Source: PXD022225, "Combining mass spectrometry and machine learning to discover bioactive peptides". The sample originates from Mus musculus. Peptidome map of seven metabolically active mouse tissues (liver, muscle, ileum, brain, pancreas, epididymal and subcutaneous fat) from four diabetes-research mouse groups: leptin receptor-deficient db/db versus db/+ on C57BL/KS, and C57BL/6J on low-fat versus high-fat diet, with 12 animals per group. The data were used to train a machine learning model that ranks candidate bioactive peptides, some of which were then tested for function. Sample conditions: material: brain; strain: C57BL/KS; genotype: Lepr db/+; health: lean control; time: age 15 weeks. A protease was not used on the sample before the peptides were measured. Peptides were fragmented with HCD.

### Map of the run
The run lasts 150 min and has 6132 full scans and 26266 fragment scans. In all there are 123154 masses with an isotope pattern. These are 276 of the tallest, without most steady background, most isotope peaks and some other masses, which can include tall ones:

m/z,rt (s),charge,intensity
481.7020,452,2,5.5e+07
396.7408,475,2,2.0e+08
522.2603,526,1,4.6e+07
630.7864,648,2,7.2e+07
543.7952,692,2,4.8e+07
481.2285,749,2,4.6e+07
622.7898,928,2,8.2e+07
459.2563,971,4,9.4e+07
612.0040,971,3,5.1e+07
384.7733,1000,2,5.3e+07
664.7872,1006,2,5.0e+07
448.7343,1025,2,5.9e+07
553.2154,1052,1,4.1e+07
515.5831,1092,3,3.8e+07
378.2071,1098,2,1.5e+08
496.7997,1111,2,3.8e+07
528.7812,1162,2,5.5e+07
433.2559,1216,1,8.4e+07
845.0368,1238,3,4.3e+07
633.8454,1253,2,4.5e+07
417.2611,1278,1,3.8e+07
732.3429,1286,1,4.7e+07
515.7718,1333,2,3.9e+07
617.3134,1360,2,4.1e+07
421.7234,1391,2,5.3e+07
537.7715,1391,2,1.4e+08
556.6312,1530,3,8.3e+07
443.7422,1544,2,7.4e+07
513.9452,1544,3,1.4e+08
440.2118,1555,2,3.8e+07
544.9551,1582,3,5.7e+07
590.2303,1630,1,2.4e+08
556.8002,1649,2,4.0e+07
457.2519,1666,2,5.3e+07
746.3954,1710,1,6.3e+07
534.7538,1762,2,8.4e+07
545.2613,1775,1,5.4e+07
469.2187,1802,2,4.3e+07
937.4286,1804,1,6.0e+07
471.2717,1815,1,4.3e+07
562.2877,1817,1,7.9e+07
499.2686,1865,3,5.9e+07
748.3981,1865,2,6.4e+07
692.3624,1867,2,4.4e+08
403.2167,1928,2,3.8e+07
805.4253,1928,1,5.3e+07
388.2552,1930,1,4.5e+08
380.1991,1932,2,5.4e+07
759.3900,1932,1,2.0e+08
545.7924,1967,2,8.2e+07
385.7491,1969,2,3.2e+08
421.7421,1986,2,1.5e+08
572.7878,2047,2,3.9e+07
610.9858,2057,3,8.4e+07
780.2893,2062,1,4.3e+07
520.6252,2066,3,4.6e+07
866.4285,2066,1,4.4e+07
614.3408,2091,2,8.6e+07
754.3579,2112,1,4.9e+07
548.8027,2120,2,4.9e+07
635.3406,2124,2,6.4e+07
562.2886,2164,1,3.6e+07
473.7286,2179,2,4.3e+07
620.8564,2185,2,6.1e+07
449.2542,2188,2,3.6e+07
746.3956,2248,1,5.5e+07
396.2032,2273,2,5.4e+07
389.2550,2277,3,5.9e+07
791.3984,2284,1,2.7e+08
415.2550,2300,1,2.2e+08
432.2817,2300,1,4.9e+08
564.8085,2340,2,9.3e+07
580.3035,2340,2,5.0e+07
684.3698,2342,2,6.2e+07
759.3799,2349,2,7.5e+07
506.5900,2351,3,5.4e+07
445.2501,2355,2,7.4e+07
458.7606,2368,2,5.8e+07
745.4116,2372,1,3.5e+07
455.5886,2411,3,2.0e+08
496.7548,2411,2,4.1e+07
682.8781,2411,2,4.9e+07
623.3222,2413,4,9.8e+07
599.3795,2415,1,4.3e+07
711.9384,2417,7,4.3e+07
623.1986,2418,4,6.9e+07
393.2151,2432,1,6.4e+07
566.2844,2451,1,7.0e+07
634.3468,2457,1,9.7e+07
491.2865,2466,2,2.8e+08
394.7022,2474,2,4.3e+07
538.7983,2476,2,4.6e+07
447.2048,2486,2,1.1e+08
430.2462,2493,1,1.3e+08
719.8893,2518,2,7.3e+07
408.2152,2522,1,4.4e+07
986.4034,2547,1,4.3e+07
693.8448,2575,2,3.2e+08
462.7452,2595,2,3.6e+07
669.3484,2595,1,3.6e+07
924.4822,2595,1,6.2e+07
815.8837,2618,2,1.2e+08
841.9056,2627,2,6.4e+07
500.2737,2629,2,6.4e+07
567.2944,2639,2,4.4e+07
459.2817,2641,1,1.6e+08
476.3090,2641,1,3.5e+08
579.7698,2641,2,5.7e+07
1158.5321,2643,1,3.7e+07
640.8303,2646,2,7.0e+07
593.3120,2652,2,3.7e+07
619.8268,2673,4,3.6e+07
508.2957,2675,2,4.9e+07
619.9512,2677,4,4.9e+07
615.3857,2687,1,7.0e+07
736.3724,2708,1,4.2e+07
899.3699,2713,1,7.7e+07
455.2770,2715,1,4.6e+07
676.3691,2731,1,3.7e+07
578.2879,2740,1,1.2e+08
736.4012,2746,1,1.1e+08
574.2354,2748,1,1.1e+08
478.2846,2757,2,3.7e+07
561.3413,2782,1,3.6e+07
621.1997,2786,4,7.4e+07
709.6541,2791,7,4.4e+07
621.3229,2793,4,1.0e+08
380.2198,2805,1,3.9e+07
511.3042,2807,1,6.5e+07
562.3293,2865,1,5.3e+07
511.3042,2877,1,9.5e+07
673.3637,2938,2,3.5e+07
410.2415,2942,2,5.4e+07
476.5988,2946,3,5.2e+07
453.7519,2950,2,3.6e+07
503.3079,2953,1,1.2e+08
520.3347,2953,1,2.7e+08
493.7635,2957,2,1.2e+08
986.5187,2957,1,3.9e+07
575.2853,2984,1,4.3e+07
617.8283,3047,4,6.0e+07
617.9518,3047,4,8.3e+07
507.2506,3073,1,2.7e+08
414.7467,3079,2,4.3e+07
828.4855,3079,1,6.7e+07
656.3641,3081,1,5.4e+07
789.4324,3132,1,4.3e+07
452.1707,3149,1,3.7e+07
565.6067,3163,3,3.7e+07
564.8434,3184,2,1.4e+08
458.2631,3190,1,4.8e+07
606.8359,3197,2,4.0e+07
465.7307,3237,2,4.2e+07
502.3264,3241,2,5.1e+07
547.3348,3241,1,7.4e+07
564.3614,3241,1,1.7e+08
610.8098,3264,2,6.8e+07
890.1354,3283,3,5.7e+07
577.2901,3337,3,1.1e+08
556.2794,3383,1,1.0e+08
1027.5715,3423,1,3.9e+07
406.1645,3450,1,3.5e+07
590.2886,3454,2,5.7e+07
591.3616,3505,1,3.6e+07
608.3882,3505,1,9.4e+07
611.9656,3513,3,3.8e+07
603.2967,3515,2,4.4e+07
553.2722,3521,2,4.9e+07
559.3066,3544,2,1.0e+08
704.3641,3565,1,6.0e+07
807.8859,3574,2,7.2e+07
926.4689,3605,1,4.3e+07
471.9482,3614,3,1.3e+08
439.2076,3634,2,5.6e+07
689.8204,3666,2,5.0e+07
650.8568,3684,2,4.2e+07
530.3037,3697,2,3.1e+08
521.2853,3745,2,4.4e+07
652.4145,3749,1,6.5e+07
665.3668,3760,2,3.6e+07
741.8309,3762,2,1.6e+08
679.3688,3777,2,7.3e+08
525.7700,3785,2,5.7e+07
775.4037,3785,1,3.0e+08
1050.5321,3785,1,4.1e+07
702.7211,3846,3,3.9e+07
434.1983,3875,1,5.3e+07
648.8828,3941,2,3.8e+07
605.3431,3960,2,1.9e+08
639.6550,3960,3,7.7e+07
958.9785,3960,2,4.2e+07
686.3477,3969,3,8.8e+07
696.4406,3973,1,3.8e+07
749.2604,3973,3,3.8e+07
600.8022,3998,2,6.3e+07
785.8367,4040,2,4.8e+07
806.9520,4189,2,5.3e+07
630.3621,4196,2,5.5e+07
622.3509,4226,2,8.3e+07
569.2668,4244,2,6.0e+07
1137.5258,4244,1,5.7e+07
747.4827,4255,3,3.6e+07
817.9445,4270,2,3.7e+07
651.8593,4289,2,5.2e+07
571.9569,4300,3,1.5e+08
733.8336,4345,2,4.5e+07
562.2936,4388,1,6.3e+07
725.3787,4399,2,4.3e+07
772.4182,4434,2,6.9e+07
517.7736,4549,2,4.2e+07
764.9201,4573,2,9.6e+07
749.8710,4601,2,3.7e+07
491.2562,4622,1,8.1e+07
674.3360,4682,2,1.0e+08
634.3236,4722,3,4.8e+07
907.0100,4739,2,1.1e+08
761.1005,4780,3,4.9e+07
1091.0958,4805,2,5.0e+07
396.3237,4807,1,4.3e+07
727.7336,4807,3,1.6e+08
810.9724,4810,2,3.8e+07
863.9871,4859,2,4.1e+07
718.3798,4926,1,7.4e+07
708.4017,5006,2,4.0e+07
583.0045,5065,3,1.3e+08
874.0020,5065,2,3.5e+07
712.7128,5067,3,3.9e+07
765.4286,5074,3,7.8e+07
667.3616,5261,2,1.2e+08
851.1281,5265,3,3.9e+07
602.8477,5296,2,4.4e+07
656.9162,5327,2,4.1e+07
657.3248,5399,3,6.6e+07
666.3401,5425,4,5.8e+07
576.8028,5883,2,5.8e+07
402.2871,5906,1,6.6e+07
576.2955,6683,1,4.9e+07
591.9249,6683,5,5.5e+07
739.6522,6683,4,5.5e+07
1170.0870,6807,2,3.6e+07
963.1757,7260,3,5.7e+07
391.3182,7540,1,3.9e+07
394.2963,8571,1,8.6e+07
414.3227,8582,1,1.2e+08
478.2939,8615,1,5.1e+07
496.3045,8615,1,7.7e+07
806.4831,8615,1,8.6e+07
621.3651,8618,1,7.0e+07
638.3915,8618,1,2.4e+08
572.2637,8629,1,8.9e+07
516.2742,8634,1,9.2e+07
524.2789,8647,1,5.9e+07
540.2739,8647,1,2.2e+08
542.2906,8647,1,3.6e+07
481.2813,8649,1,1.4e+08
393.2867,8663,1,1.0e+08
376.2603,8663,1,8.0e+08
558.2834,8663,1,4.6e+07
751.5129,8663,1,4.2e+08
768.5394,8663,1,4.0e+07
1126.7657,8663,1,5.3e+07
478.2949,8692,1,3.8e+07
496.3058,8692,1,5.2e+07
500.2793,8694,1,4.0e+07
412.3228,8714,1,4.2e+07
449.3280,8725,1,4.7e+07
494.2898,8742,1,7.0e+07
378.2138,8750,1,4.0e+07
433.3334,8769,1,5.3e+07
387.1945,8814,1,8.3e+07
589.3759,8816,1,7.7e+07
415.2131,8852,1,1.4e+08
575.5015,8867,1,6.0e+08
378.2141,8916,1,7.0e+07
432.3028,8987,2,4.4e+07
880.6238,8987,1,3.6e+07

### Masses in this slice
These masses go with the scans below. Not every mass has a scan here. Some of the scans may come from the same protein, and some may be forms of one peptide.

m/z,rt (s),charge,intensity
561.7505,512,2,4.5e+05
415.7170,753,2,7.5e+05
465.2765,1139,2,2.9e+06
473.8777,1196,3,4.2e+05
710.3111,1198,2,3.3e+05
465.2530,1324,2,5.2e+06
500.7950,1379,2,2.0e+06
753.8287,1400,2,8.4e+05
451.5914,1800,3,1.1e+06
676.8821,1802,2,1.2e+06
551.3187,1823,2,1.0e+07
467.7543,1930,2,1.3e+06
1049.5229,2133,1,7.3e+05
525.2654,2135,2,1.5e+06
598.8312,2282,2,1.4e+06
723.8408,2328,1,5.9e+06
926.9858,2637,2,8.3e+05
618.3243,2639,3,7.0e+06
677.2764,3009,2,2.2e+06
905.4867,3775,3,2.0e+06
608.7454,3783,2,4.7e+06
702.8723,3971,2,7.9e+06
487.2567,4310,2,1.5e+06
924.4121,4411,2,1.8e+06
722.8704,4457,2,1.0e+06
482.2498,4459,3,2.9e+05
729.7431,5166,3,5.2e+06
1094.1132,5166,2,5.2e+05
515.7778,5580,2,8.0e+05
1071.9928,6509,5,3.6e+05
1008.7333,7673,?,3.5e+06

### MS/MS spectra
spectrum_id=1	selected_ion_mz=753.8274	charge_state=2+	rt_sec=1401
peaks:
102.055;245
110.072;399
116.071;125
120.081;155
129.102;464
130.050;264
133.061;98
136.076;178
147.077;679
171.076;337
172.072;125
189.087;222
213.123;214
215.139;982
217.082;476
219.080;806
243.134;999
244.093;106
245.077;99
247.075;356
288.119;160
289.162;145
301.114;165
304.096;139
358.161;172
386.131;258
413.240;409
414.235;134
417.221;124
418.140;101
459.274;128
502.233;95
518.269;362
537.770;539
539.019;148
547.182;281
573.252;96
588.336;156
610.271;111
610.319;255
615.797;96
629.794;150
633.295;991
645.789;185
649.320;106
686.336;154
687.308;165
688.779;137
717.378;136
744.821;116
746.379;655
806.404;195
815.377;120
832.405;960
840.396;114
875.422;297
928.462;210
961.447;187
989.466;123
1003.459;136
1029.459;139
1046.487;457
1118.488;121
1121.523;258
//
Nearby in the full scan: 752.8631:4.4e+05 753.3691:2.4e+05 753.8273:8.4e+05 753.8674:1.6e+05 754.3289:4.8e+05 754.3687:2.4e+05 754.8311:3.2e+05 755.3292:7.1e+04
Potential peptides:
1) SEATDYGRQLHDD 99%
Ion assignments:
102.055 → imm. E
110.072 → imm. H
136.076 → imm. Y
189.087 → a2
217.082 → b2
288.119 → b3
386.131 → y3
502.233 → y8++
610.271 → y10++
629.794 → b11++
645.789 → y11++
687.308 → b12++
744.821 → parent-H2O++
840.396 → y7
1003.459 → y8
1118.488 → y9
1121.523 → b10

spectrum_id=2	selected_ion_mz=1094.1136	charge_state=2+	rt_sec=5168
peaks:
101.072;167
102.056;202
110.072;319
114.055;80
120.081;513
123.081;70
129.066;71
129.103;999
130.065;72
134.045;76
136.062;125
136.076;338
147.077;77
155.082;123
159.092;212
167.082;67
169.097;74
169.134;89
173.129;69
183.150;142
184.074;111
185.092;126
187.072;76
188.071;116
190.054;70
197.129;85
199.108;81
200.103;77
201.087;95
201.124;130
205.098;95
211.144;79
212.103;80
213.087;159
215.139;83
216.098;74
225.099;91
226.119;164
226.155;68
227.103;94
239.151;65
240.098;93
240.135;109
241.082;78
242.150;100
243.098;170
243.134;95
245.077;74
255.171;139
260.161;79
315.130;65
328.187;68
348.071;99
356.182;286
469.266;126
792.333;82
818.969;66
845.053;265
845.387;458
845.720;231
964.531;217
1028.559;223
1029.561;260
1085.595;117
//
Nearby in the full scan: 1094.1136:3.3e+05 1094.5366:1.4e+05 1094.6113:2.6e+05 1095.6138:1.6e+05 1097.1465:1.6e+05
Potential peptides:
1) (+42.01)-AELIQKKLQGEVEKYQQL 90%
Ion assignments:
101.072 → imm. Q
102.056 → imm. E
114.055 → b1
136.076 → imm. Y
242.150 → y2-H2O
243.098 → b2
243.134 → y2-NH3
260.161 → y2
328.187 → a3
356.182 → b3
469.266 → b4
818.969 → b14++
964.531 → b16++
1028.559 → b17++
1085.595 → parent-NH3++

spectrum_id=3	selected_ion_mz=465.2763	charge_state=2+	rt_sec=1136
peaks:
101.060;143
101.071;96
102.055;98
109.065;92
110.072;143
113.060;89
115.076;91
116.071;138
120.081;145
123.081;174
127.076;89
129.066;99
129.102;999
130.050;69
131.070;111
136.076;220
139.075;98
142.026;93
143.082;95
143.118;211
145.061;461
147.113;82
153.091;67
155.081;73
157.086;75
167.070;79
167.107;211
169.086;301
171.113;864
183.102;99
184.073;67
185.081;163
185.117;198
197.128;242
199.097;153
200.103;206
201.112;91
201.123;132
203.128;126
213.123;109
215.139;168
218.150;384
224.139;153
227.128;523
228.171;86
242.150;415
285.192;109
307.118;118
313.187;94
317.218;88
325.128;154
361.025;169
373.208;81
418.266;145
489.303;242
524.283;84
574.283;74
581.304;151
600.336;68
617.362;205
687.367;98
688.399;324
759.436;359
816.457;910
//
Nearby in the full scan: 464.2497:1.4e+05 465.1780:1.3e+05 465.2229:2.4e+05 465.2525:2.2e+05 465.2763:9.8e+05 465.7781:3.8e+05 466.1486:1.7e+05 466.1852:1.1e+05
Potential peptides:
1) LGAAQATVKA 99%
Ion assignments:
101.071 → imm. Q
143.118 → a2
171.113 → b2
200.103 → internal GAA
201.123 → y2-NH3
218.150 → y2
224.139 → b3-H2O
242.150 → b3
285.192 → a4
313.187 → b4
317.218 → y3
418.266 → y4
489.303 → y5
600.336 → y6-NH3
617.362 → y6
688.399 → y7
759.436 → y8
816.457 → y9

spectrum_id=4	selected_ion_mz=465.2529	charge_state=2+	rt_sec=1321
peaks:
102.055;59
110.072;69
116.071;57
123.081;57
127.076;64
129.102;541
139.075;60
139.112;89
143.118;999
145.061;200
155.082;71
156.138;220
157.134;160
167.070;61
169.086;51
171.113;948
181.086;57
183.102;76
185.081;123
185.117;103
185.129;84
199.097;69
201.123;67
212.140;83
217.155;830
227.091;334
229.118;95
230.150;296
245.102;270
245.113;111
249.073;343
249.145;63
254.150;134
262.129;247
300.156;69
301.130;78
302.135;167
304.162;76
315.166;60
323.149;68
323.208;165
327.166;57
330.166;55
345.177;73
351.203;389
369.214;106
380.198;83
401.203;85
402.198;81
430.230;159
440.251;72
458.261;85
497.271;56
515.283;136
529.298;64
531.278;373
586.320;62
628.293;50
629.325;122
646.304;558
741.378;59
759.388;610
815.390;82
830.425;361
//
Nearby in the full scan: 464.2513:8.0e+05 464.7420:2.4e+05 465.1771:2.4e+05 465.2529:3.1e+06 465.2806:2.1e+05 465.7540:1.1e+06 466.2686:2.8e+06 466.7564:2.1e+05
Potential peptides:
1) VALDTKGPE 99%
Ion assignments:
102.055 → imm. E
143.118 → a2
171.113 → b2
245.113 → y2
300.156 → internal ALD
302.135 → y3
327.166 → internal DTK-H2O
330.166 → internal LDT
345.177 → internal DTK
380.198 → y7++
401.203 → internal ALDT
402.198 → internal DTKG
430.230 → y4
458.261 → internal LDTK
531.278 → y5
628.293 → y6-H2O
646.304 → y6
741.378 → y7-H2O
759.388 → y7
830.425 → y8

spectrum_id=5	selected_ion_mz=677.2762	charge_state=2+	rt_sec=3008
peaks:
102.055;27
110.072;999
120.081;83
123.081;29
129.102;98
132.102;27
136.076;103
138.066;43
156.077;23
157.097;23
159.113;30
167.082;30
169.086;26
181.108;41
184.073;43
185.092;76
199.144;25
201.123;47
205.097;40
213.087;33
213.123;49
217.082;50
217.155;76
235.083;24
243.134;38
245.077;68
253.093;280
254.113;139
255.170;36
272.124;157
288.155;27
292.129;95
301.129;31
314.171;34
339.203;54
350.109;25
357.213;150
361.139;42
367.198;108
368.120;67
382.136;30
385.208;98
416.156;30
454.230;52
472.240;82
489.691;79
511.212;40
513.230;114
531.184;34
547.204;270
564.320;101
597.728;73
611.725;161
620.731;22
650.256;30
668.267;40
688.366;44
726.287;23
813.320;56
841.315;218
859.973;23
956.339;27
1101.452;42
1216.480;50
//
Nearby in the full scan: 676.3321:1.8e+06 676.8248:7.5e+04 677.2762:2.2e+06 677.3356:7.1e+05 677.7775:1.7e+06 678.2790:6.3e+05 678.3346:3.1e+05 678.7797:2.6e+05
Potential peptides:
1) HDDYFYHDEL 99%
Ion assignments:
102.055 → imm. E
110.072 → imm. H
120.081 → imm. F
132.102 → y1
136.076 → imm. Y
217.082 → internal DE-CO
235.083 → b2-H2O
243.134 → y2-H2O
245.077 → internal DE
253.093 → b2
301.129 → internal YH
350.109 → b3-H2O
368.120 → b3
382.136 → internal HDE
416.156 → internal YHD
489.691 → b7++
513.230 → y4
531.184 → b4
547.204 → b8++
611.725 → b9++
668.267 → parent-H2O++
813.320 → a6
841.315 → b6
1101.452 → y8
1216.480 → y9

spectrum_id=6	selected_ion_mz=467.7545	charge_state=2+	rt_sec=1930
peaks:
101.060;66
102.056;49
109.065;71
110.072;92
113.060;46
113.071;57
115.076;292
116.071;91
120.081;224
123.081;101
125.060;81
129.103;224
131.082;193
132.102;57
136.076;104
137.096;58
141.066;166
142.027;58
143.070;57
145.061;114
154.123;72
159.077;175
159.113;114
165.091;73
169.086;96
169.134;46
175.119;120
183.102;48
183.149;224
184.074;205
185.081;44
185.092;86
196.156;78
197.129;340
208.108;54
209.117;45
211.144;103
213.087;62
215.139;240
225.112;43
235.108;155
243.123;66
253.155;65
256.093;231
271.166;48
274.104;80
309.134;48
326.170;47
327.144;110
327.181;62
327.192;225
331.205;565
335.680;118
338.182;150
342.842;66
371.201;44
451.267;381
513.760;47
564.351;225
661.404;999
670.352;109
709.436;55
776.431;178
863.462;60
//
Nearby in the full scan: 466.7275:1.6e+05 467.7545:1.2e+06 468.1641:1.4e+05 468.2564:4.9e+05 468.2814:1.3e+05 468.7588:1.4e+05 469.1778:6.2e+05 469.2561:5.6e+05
Potential peptides:
1) ASDPILYR 99%
Ion assignments:
131.082 → a2
136.076 → imm. Y
141.066 → b2-H2O
159.077 → b2
175.119 → y1
183.149 → internal PI-CO
185.092 → internal DP-CO
211.144 → internal PI
213.087 → internal DP
256.093 → b3-H2O
274.104 → b3
326.170 → internal DPI
331.205 → y5++
338.182 → y2
451.267 → y3
564.351 → y4
661.404 → y5
776.431 → y6
863.462 → y7

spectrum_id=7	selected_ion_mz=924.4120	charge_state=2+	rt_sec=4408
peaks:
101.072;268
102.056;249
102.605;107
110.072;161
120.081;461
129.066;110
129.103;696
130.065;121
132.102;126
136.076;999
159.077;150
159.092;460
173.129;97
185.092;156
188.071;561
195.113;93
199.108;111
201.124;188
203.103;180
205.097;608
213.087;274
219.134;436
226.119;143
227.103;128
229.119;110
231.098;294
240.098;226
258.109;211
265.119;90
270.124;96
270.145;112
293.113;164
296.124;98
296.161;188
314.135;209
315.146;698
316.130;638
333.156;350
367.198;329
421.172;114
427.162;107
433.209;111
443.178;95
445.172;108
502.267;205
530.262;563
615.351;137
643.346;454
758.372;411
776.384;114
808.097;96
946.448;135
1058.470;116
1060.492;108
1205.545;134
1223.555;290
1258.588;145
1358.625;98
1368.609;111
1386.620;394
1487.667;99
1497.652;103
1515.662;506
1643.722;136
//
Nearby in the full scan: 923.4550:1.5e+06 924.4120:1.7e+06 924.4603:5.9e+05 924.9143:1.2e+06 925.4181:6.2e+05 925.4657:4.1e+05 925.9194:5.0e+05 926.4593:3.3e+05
Potential peptides:
1) ETTEESLRNYYEQW 99%
Ion assignments:
101.072 → imm. Q
102.056 → a1
136.076 → imm. Y
159.092 → imm. W
173.129 → internal SL-CO
201.124 → internal SL
203.103 → a2
205.097 → y1
213.087 → b2-H2O
231.098 → b2
240.098 → internal EQ-H2O
258.109 → internal EQ
265.119 → internal YE-CO
293.113 → internal YE
314.135 → b3-H2O
315.146 → y2-H2O
316.130 → y2-NH3
333.156 → y2
421.172 → internal YEQ
443.178 → b4-H2O
445.172 → y3-NH3
946.448 → b8
1058.470 → y7
1060.492 → b9
1205.545 → b10-H2O
1223.555 → b10
1258.588 → y9
1358.625 → a11
1368.609 → b11-H2O
1386.620 → b11
1487.667 → a12
1497.652 → b12-H2O
1515.662 → b12
1643.722 → b13

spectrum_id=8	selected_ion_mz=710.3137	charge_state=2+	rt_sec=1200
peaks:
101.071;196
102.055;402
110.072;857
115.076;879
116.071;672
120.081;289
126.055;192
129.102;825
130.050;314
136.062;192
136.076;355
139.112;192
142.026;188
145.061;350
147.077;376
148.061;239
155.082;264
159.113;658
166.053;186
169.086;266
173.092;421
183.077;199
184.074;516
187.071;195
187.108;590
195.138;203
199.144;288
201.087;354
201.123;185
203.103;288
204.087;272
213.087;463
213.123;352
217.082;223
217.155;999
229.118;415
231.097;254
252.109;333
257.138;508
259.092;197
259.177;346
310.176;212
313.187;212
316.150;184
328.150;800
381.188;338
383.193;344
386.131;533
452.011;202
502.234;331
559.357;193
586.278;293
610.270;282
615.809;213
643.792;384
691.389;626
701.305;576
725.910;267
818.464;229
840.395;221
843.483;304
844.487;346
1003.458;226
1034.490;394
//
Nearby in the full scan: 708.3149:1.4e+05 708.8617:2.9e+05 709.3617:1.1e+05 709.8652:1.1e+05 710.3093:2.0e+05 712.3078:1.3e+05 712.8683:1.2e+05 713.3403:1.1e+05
Relative to scan 1, the neutral mass is about 87.03 Da lighter. The peaks in common include that scan's y3, y7, y8, y8++ and y10++. Moved by the same mass, divided by the ion's charge: that scan's b3 to 201.087 (b2 here), b10 to 1034.490 (b9 here), b11++ to 586.278 (b10++ here), b12++ to 643.792 (b11++ here).
Potential peptides:
1) EATDYGRQLHDD 99%
Ion assignments:
101.071 → imm. Q
102.055 → a1
110.072 → imm. H
136.076 → imm. Y
173.092 → a2
183.077 → b2-H2O
201.087 → b2
386.131 → y3
502.234 → y8++
586.278 → b10++
610.270 → y10++
643.792 → b11++
701.305 → parent-H2O++
840.395 → y7
1003.458 → y8
1034.490 → b9

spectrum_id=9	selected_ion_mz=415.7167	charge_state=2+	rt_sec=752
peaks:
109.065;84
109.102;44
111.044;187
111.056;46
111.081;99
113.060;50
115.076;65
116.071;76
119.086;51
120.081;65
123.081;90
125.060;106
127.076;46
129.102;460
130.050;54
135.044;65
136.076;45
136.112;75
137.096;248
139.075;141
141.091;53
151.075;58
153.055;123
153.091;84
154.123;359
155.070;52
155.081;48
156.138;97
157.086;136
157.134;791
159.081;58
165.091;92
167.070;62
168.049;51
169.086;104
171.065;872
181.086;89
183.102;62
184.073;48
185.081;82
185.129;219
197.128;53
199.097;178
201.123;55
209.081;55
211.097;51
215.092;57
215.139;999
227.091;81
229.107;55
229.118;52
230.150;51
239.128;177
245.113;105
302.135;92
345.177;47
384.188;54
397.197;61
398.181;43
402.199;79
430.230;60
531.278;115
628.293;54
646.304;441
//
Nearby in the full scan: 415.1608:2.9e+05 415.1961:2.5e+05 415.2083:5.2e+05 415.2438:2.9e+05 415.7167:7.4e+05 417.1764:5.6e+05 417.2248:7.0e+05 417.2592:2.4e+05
Compared with scan 4, this peptide measures about 99.07 Da lighter. Shared peaks include that scan's y2, y3, y4, y5 and y6.
Potential peptides:
1) ALDTKGPE 95%
Ion assignments:
130.050 → y1-H2O
157.134 → a2
185.129 → b2
245.113 → y2
302.135 → y3
345.177 → internal DTK
402.199 → internal DTKG
430.230 → y4
531.278 → y5
628.293 → y6-H2O
646.304 → y6

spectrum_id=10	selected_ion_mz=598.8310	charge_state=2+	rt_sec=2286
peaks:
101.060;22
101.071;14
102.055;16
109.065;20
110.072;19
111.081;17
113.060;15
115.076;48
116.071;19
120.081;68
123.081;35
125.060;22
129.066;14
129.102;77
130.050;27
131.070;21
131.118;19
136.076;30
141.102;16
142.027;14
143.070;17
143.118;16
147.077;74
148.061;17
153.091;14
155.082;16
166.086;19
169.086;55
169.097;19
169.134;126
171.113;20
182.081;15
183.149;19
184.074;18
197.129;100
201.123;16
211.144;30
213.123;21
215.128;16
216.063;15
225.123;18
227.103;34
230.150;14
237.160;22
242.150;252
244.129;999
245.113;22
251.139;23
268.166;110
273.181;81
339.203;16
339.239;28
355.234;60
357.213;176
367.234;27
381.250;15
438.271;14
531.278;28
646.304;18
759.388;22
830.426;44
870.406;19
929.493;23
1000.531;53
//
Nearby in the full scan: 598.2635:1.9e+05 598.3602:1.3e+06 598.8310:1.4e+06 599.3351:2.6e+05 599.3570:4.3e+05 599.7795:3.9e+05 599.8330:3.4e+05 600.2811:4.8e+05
Against scan 4, the neutral mass is about 267.16 Da heavier. The peaks in common include scan 4's y2, y5, y6, y7 and y8. Shifted by that mass: scan 4's b2 to 438.271 (b5 here).
Potential peptides:
1) PVAVALDTKGPE 99%
Ion assignments:
102.055 → imm. E
130.050 → y1-H2O
148.061 → y1
169.134 → a2
197.129 → b2
227.103 → y2-H2O
242.150 → internal AVA
245.113 → y2
268.166 → b3
339.239 → a4
355.234 → internal AVAL
367.234 → b4
438.271 → b5
531.278 → y5
646.304 → y6
759.388 → y7
830.426 → y8
929.493 → y9
1000.531 → y10

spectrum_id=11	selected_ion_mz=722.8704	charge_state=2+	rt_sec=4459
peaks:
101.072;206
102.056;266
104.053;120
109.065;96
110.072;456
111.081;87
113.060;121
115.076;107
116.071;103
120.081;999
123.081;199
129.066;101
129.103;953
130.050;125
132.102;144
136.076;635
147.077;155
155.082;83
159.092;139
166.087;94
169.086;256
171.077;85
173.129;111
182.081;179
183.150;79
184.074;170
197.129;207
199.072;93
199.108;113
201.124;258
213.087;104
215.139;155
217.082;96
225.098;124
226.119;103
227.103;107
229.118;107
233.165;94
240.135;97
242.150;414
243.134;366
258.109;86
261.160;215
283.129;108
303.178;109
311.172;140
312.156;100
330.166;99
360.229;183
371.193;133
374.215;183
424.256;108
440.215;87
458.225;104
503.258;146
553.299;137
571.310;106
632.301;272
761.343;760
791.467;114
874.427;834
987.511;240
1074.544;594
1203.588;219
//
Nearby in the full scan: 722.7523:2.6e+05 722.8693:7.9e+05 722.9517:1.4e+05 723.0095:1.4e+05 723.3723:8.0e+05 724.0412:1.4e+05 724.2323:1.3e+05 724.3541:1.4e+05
Potential peptides:
1) GALESLIEEEARQ 99%
Ion assignments:
101.072 → a2
102.056 → imm. E
129.066 → b2
130.050 → y1-NH3
147.077 → y1
242.150 → b3
303.178 → y2
312.156 → internal LES-H2O
330.166 → internal LES
371.193 → b4
374.215 → y3
440.215 → b5-H2O
458.225 → b5
503.258 → y4
553.299 → b6-H2O
571.310 → b6
632.301 → y5
761.343 → y6
874.427 → y7
987.511 → y8
1074.544 → y9
1203.588 → y10

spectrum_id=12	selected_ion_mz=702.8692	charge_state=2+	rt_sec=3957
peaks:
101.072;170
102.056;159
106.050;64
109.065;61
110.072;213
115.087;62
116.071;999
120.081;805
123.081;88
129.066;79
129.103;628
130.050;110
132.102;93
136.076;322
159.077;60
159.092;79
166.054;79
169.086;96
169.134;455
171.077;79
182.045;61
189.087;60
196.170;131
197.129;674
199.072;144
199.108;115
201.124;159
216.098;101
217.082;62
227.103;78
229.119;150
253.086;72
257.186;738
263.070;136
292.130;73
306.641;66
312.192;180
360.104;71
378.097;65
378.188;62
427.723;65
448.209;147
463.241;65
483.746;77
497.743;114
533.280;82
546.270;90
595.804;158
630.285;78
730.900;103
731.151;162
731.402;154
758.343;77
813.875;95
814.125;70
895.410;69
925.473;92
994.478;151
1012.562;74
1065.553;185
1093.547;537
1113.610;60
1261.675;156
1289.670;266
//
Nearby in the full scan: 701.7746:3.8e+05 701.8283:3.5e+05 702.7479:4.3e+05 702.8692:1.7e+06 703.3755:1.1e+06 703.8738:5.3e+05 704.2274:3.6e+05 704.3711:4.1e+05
Potential peptides:
1) SGFTNTMRVVPVP 99%
Ion assignments:
116.071 → y1
120.081 → imm. F
197.129 → y2-H2O
292.130 → b3
312.192 → y3
448.209 → b8++
497.743 → b9++
595.804 → b11++
895.410 → b8
994.478 → b9
1012.562 → y9
1065.553 → a10
1093.547 → b10
1113.610 → y10
1261.675 → a12
1289.670 → b12

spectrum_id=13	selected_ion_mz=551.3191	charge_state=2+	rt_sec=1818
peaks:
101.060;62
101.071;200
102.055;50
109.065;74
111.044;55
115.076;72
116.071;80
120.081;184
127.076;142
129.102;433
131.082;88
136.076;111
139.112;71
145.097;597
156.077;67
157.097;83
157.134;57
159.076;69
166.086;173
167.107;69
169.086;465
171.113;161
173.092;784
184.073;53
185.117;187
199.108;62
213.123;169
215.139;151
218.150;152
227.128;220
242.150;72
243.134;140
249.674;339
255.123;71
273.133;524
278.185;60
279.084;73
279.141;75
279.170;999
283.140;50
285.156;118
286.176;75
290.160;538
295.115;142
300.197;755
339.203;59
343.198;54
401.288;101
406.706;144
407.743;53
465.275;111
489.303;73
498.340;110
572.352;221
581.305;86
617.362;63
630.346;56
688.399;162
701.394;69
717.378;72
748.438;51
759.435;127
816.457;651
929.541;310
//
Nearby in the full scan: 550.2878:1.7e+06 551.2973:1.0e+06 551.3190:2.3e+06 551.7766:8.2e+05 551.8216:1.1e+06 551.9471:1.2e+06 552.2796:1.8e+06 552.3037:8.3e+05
Against scan 3, the neutral mass is about 172.09 Da heavier. Shared peaks include that scan's y2, y5, y6, y7, y8 and y9. Moved by the same mass: that scan's b2 to 343.198 (b4 here).
Potential peptides:
1) TALGAAQATVKA 99%
Ion assignments:
101.071 → imm. Q
145.097 → a2
173.092 → b2
218.150 → y2
242.150 → internal ALG
286.176 → b3
343.198 → b4
465.275 → y10++
489.303 → y5
617.362 → y6
688.399 → y7
759.435 → y8
816.457 → y9
929.541 → y10

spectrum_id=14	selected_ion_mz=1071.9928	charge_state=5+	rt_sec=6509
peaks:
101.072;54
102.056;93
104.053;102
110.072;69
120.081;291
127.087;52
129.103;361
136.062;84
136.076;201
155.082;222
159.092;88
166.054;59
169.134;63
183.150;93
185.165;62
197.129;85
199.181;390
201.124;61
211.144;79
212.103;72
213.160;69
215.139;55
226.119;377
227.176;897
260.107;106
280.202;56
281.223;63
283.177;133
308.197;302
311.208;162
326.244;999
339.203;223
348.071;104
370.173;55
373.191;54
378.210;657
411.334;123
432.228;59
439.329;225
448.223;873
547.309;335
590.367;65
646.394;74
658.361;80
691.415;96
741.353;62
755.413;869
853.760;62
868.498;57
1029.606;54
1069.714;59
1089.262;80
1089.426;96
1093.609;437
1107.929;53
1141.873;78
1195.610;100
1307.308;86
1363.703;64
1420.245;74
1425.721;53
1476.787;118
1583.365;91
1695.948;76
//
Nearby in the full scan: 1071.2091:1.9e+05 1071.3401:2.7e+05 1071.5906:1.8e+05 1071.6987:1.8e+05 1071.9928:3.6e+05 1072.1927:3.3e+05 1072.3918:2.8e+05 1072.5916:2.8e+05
Potential peptides: unidentified

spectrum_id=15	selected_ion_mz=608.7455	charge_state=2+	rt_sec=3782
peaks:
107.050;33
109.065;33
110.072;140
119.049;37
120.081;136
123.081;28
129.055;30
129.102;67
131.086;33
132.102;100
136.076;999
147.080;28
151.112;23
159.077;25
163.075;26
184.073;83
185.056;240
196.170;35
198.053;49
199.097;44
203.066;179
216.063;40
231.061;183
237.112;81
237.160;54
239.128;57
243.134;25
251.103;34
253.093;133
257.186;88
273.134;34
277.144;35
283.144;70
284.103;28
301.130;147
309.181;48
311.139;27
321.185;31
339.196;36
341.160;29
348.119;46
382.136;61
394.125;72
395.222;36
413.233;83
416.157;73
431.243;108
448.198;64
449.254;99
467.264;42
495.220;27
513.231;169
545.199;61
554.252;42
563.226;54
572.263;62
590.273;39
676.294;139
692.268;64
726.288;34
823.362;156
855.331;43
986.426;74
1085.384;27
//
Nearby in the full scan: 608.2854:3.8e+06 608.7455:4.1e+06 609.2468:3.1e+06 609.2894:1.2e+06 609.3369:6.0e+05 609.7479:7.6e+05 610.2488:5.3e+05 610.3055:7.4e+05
Against scan 5, the neutral mass is about 137.06 Da lighter. Recurring here: that scan's y1 and y4. Shifted by that mass: that scan's b3 to 231.061 (b2 here), b4 to 394.125 (b3 here).
Potential peptides:
1) DDYFYHDEL 95%
Ion assignments:
110.072 → imm. H
120.081 → imm. F
132.102 → y1
136.076 → imm. Y
203.066 → a2
231.061 → b2
243.134 → y2-H2O
253.093 → internal HD
273.134 → internal YH-CO
283.144 → internal YF-CO
301.130 → internal YH
311.139 → internal YF
382.136 → internal HDE
394.125 → b3
416.157 → internal YHD
448.198 → internal FYH
495.220 → y4-H2O
513.231 → y4
545.199 → internal YHDE
563.226 → internal FYHD
676.294 → y5
823.362 → y6
986.426 → y7
1085.384 → b8

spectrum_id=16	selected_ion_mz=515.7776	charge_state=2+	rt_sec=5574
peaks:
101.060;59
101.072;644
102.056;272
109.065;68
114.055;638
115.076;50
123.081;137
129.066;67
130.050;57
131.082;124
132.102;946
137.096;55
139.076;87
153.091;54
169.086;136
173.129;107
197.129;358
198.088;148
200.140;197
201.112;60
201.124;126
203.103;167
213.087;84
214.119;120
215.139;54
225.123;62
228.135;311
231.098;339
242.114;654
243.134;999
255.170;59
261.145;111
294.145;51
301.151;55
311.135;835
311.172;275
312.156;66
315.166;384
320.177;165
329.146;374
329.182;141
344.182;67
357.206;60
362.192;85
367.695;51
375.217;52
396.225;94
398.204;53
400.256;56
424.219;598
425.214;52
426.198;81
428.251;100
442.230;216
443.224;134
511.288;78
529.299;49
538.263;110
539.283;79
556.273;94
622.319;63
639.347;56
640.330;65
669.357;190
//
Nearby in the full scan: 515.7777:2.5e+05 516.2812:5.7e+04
Potential peptides:
1) (+42.01)-AQSINITEL 99%
Ion assignments:
101.072 → imm. Q
102.056 → imm. E
114.055 → b1
132.102 → y1
173.129 → internal SI-CO
197.129 → internal IT-H2O
200.140 → internal IN-CO
201.124 → internal SI
203.103 → internal TE-CO
213.087 → internal TE-H2O
214.119 → a2
215.139 → internal IT
228.135 → internal IN
231.098 → internal TE
242.114 → b2
243.134 → y2-H2O
261.145 → y2
301.151 → a3
311.135 → b3-H2O
311.172 → internal QSI-H2O
315.166 → internal SIN
329.146 → b3
329.182 → internal QSI
344.182 → y3-H2O
362.192 → y3
424.219 → b4-H2O
428.251 → internal SINI
442.230 → b4
443.224 → internal QSIN
538.263 → b5-H2O
556.273 → b5
669.357 → b6

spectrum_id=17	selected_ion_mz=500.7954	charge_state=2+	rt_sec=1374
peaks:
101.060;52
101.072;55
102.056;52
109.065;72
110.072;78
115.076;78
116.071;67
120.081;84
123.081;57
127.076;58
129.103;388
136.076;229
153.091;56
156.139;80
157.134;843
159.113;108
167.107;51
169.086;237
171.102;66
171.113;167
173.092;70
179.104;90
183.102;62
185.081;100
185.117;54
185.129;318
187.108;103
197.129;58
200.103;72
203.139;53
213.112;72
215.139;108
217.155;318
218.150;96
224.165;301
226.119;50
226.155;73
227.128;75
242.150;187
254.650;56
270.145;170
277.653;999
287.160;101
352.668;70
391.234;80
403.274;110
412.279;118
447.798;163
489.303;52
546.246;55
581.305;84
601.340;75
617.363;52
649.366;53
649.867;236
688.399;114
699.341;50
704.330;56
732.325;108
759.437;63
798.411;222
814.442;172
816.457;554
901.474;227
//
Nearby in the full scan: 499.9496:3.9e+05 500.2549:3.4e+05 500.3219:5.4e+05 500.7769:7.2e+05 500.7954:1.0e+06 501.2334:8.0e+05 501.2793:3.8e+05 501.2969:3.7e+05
Relative to scan 3, this peptide measures about 71.04 Da heavier. The peaks in common include scan 3's y2, y5, y6, y7, y8 and y9. Shifted by that mass: scan 3's b2 to 242.150 (b3 here).
Potential peptides:
1) ALGAAQATVKA 99%
Ion assignments:
101.072 → imm. Q
157.134 → a2
185.129 → b2
200.103 → internal GAA
218.150 → y2
242.150 → b3
489.303 → y5
617.363 → y6
688.399 → y7
759.437 → y8
816.457 → y9

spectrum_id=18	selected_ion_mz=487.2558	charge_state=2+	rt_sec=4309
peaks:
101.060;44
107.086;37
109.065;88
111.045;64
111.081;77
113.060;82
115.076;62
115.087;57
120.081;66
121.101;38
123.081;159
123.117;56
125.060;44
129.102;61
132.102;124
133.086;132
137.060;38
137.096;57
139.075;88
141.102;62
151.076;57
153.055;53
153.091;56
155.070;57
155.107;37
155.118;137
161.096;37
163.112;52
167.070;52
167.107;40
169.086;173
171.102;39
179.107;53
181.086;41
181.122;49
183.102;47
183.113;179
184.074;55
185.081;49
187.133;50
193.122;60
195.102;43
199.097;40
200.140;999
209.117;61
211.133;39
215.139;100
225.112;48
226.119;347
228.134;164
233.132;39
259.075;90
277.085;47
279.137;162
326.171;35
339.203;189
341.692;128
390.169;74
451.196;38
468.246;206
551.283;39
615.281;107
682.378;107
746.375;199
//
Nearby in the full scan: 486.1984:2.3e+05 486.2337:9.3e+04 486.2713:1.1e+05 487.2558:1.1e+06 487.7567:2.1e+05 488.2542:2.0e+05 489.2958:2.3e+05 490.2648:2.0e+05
Potential peptides:
1) NLPQLEM(+15.99)L 35%
Ion assignments:
132.102 → y1
200.140 → a2
215.139 → y2-CH4SO
228.134 → b2
279.137 → y2
339.203 → internal LPQ
390.169 → y3-H2O
468.246 → internal PQLE
615.281 → internal PQLEM(+15.99)
682.378 → y6-CH4SO
746.375 → y6

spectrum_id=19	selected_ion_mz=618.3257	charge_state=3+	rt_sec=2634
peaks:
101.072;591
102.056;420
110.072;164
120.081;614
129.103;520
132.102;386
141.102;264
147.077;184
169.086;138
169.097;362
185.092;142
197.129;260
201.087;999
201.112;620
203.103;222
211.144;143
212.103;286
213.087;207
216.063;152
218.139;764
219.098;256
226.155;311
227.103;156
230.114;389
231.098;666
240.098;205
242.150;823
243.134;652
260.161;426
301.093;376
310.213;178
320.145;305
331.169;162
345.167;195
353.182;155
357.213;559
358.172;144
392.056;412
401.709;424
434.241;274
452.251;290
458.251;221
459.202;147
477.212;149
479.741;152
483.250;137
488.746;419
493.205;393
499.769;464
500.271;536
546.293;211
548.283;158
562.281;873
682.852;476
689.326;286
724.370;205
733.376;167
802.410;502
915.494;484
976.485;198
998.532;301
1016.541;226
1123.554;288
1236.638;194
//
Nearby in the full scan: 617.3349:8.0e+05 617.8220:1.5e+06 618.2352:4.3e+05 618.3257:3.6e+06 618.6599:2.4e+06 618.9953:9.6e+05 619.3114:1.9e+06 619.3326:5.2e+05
Potential peptides:
1) PKPHSEAGTAFIQTQQL 99%
Ion assignments:
101.072 → imm. Q
102.056 → imm. E
110.072 → imm. H
120.081 → imm. F
132.102 → y1
212.103 → internal AGT-H2O
226.155 → b2
230.114 → internal AGT
242.150 → y2-H2O
243.134 → y2-NH3
260.161 → y2
358.172 → internal QTQ
479.741 → b10-H2O++
488.746 → b10++
562.281 → b11++
682.852 → b13++
724.370 → b14-H2O++
733.376 → b14++
976.485 → b10
1123.554 → b11
1236.638 → b12

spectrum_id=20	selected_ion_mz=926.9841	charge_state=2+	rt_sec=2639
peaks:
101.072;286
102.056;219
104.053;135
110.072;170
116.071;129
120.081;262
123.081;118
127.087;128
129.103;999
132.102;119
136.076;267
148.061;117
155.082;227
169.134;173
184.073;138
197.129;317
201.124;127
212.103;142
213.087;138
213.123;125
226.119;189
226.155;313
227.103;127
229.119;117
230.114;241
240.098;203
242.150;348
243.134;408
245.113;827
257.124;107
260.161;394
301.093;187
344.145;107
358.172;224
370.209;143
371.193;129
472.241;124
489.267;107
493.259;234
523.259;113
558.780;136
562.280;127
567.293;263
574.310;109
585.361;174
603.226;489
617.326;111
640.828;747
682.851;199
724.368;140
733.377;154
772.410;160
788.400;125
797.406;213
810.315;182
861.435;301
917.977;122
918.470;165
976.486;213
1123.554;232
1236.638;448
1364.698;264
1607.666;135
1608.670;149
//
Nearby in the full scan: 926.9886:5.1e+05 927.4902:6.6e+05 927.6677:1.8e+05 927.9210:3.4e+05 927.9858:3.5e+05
Same neutral mass as scan 19, in a different charge state and at about the same time. Shared peaks include that scan's b10, b11, b11++, b12, b13++, b14++, y1 and y2.
Potential peptides:
1) PKPHSEAGTAFIQTQQL 99%
Ion assignments:
101.072 → imm. Q
102.056 → imm. E
110.072 → imm. H
120.081 → imm. F
132.102 → y1
212.103 → internal AGT-H2O
226.155 → b2
230.114 → internal AGT
242.150 → y2-H2O
243.134 → y2-NH3
260.161 → y2
358.172 → internal QTQ
370.209 → y3-H2O
371.193 → y3-NH3
472.241 → y4-NH3
489.267 → y4
562.280 → b11++
617.326 → y5
682.851 → b13++
724.368 → b14-H2O++
733.377 → b14++
788.400 → b15-H2O++
797.406 → b15++
861.435 → b16++
917.977 → parent-H2O++
918.470 → parent-NH3++
976.486 → b10
1123.554 → b11
1236.638 → b12
1364.698 → b13

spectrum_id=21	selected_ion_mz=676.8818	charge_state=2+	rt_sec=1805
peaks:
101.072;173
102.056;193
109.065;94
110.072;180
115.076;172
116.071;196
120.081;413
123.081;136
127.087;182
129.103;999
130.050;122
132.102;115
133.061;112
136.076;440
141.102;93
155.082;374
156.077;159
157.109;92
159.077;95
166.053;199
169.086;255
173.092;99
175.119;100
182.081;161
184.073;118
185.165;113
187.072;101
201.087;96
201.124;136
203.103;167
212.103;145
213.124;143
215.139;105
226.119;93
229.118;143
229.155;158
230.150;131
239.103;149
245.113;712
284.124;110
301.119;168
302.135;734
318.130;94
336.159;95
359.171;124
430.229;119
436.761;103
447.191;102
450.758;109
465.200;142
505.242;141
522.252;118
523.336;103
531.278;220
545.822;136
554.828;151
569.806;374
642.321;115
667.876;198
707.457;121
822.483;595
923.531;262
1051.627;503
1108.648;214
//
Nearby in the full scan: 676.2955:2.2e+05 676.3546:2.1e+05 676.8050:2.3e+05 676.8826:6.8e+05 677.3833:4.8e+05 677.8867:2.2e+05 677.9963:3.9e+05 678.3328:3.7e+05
Against scan 10, the neutral mass is about 156.10 Da heavier. Recurring here: that scan's y2 and y5. Moved by the same mass: scan 10's b4 to 523.336 (b5 here).
Potential peptides:
1) RPVAVALDTKGPE 99%
Ion assignments:
102.056 → imm. E
130.050 → y1-H2O
245.113 → y2
284.124 → y3-H2O
302.135 → y3
430.229 → y4
523.336 → b5
531.278 → y5
545.822 → b11-H2O++
554.828 → b11++
667.876 → parent-H2O++
707.457 → b7
822.483 → b8
923.531 → b9
1051.627 → b10
1108.648 → b11

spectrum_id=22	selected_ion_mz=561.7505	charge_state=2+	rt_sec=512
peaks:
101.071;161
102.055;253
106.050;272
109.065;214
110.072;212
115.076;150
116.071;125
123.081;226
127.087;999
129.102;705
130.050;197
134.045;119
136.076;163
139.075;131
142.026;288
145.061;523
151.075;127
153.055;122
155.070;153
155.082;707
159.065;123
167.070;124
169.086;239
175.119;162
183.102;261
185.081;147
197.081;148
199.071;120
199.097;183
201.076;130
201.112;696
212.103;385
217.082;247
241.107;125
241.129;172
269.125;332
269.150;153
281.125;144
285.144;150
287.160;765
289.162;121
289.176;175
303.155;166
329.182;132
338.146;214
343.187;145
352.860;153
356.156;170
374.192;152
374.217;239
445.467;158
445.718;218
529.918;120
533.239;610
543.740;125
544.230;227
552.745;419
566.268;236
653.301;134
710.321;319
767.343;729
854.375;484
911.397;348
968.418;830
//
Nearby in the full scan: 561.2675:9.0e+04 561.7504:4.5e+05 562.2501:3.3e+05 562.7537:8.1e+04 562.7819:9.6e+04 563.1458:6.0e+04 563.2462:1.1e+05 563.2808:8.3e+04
Potential peptides:
1) GPGGSGGSGGYGGR 99%
Ion assignments:
127.087 → a2
136.076 → imm. Y
145.061 → internal GS
155.082 → b2
175.119 → y1
212.103 → b3
241.129 → a4
269.125 → b4
289.162 → y3
338.146 → b5-H2O
356.156 → b5
533.239 → y13++
552.745 → parent-H2O++
566.268 → y6
653.301 → y7
710.321 → y8
767.343 → y9
854.375 → y10
911.397 → y11
968.418 → y12

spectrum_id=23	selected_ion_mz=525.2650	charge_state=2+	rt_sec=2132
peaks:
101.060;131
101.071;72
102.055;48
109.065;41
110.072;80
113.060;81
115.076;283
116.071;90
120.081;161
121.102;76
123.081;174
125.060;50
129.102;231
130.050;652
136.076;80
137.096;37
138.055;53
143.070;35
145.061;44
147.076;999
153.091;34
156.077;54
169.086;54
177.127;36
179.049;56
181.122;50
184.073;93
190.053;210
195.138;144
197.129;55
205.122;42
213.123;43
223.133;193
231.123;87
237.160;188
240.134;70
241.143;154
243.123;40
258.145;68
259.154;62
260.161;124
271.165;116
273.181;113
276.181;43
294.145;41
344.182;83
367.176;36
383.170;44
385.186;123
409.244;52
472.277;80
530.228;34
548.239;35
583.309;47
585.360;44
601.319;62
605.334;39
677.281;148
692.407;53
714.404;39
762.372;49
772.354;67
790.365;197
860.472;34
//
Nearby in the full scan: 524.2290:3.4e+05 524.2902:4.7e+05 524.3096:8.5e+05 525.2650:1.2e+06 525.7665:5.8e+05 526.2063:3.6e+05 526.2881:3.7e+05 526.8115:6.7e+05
Potential peptides:
1) (+42.01)-M(+15.99)EKTELIQ 99%
Ion assignments:
101.071 → imm. Q
102.055 → imm. E
130.050 → y1-NH3
147.076 → y1
190.053 → b1
260.161 → y2
344.182 → internal TEL
472.277 → internal KTEL
530.228 → b4-H2O
548.239 → b4
677.281 → b5
714.404 → y6-NH3
762.372 → a6
772.354 → b6-H2O
790.365 → b6
860.472 → y7

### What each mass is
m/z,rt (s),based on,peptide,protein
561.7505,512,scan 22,GPGGSGGSGGYGGR,Hnrnpa2b1
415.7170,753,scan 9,ALDTKGPE,Pkm (or a close relative)
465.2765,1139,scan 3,LGAAQATVKA,Pfdn5
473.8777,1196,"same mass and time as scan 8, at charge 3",EATDYGRQLHDD,Rcn2
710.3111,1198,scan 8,EATDYGRQLHDD,Rcn2
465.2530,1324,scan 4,VALDTKGPE,Pkm
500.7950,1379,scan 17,ALGAAQATVKA,Pfdn5
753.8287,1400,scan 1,SEATDYGRQLHDD,Rcn2
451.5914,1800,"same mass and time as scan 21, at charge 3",RPVAVALDTKGPE,Pkm
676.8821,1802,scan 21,RPVAVALDTKGPE,Pkm
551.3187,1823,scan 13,TALGAAQATVKA,Pfdn5
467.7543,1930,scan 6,ASDPILYR,Pkm
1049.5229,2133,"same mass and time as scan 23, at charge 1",(+42.01)-M(+15.99)EKTELIQ,Ywhaq
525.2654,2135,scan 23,(+42.01)-M(+15.99)EKTELIQ,Ywhaq
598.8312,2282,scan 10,PVAVALDTKGPE,Pkm
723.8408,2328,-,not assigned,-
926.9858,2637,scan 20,PKPHSEAGTAFIQTQQL,Pkm
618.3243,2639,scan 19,PKPHSEAGTAFIQTQQL,Pkm
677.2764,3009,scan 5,HDDYFYHDEL,Rcn2
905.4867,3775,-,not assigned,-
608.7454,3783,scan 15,DDYFYHDEL,Rcn2
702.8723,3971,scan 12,SGFTNTMRVVPVP,Pkm
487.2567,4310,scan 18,NLPQLEM(+15.99)L (only a guess),"Pfdn5, if the peptide is right"
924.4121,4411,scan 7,ETTEESLRNYYEQW,Hnrnpa2b1
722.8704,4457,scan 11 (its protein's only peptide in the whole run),GALESLIEEEARQ,Gnrh1 (rests on one peptide)
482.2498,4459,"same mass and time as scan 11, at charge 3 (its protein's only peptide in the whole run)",GALESLIEEEARQ,Gnrh1 (rests on one peptide)
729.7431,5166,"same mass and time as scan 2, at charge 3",(+42.01)-AELIQKKLQGEVEKYQQL,Pfdn6
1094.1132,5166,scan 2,(+42.01)-AELIQKKLQGEVEKYQQL,Pfdn6
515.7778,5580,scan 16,(+42.01)-AQSINITEL,Pfdn5
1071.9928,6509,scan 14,not assigned,-
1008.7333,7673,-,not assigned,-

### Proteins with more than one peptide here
- Scans 1, 5, 8 and 15: 4 peptides of Reticulocalbin-2 (Rcn2, Q8BP92). These scans cover residues 301-320 of its 320 residues.
- Scans 3, 13, 16 and 17: 4 peptides of Prefoldin subunit 5 (Pfdn5, Q9WU28). These scans cover residues 2-10 and 143-154 of its 154 residues. Scan 18 may belong here too.
- Scans 4, 6, 9, 10, 12, 19, 20 and 21: 7 peptides of Pyruvate kinase PKM (Pkm, P52480). These scans cover residues 2-18, 99-118 and 519-531 of its 531 residues. 1 of the peptides could also come from a close relative.
- Scans 7 and 22: 2 peptides of Heterogeneous nuclear ribonucleoproteins A2/B1 (Hnrnpa2b1, O88569). These scans cover residues 31-44 and 337-350 of its 353 residues.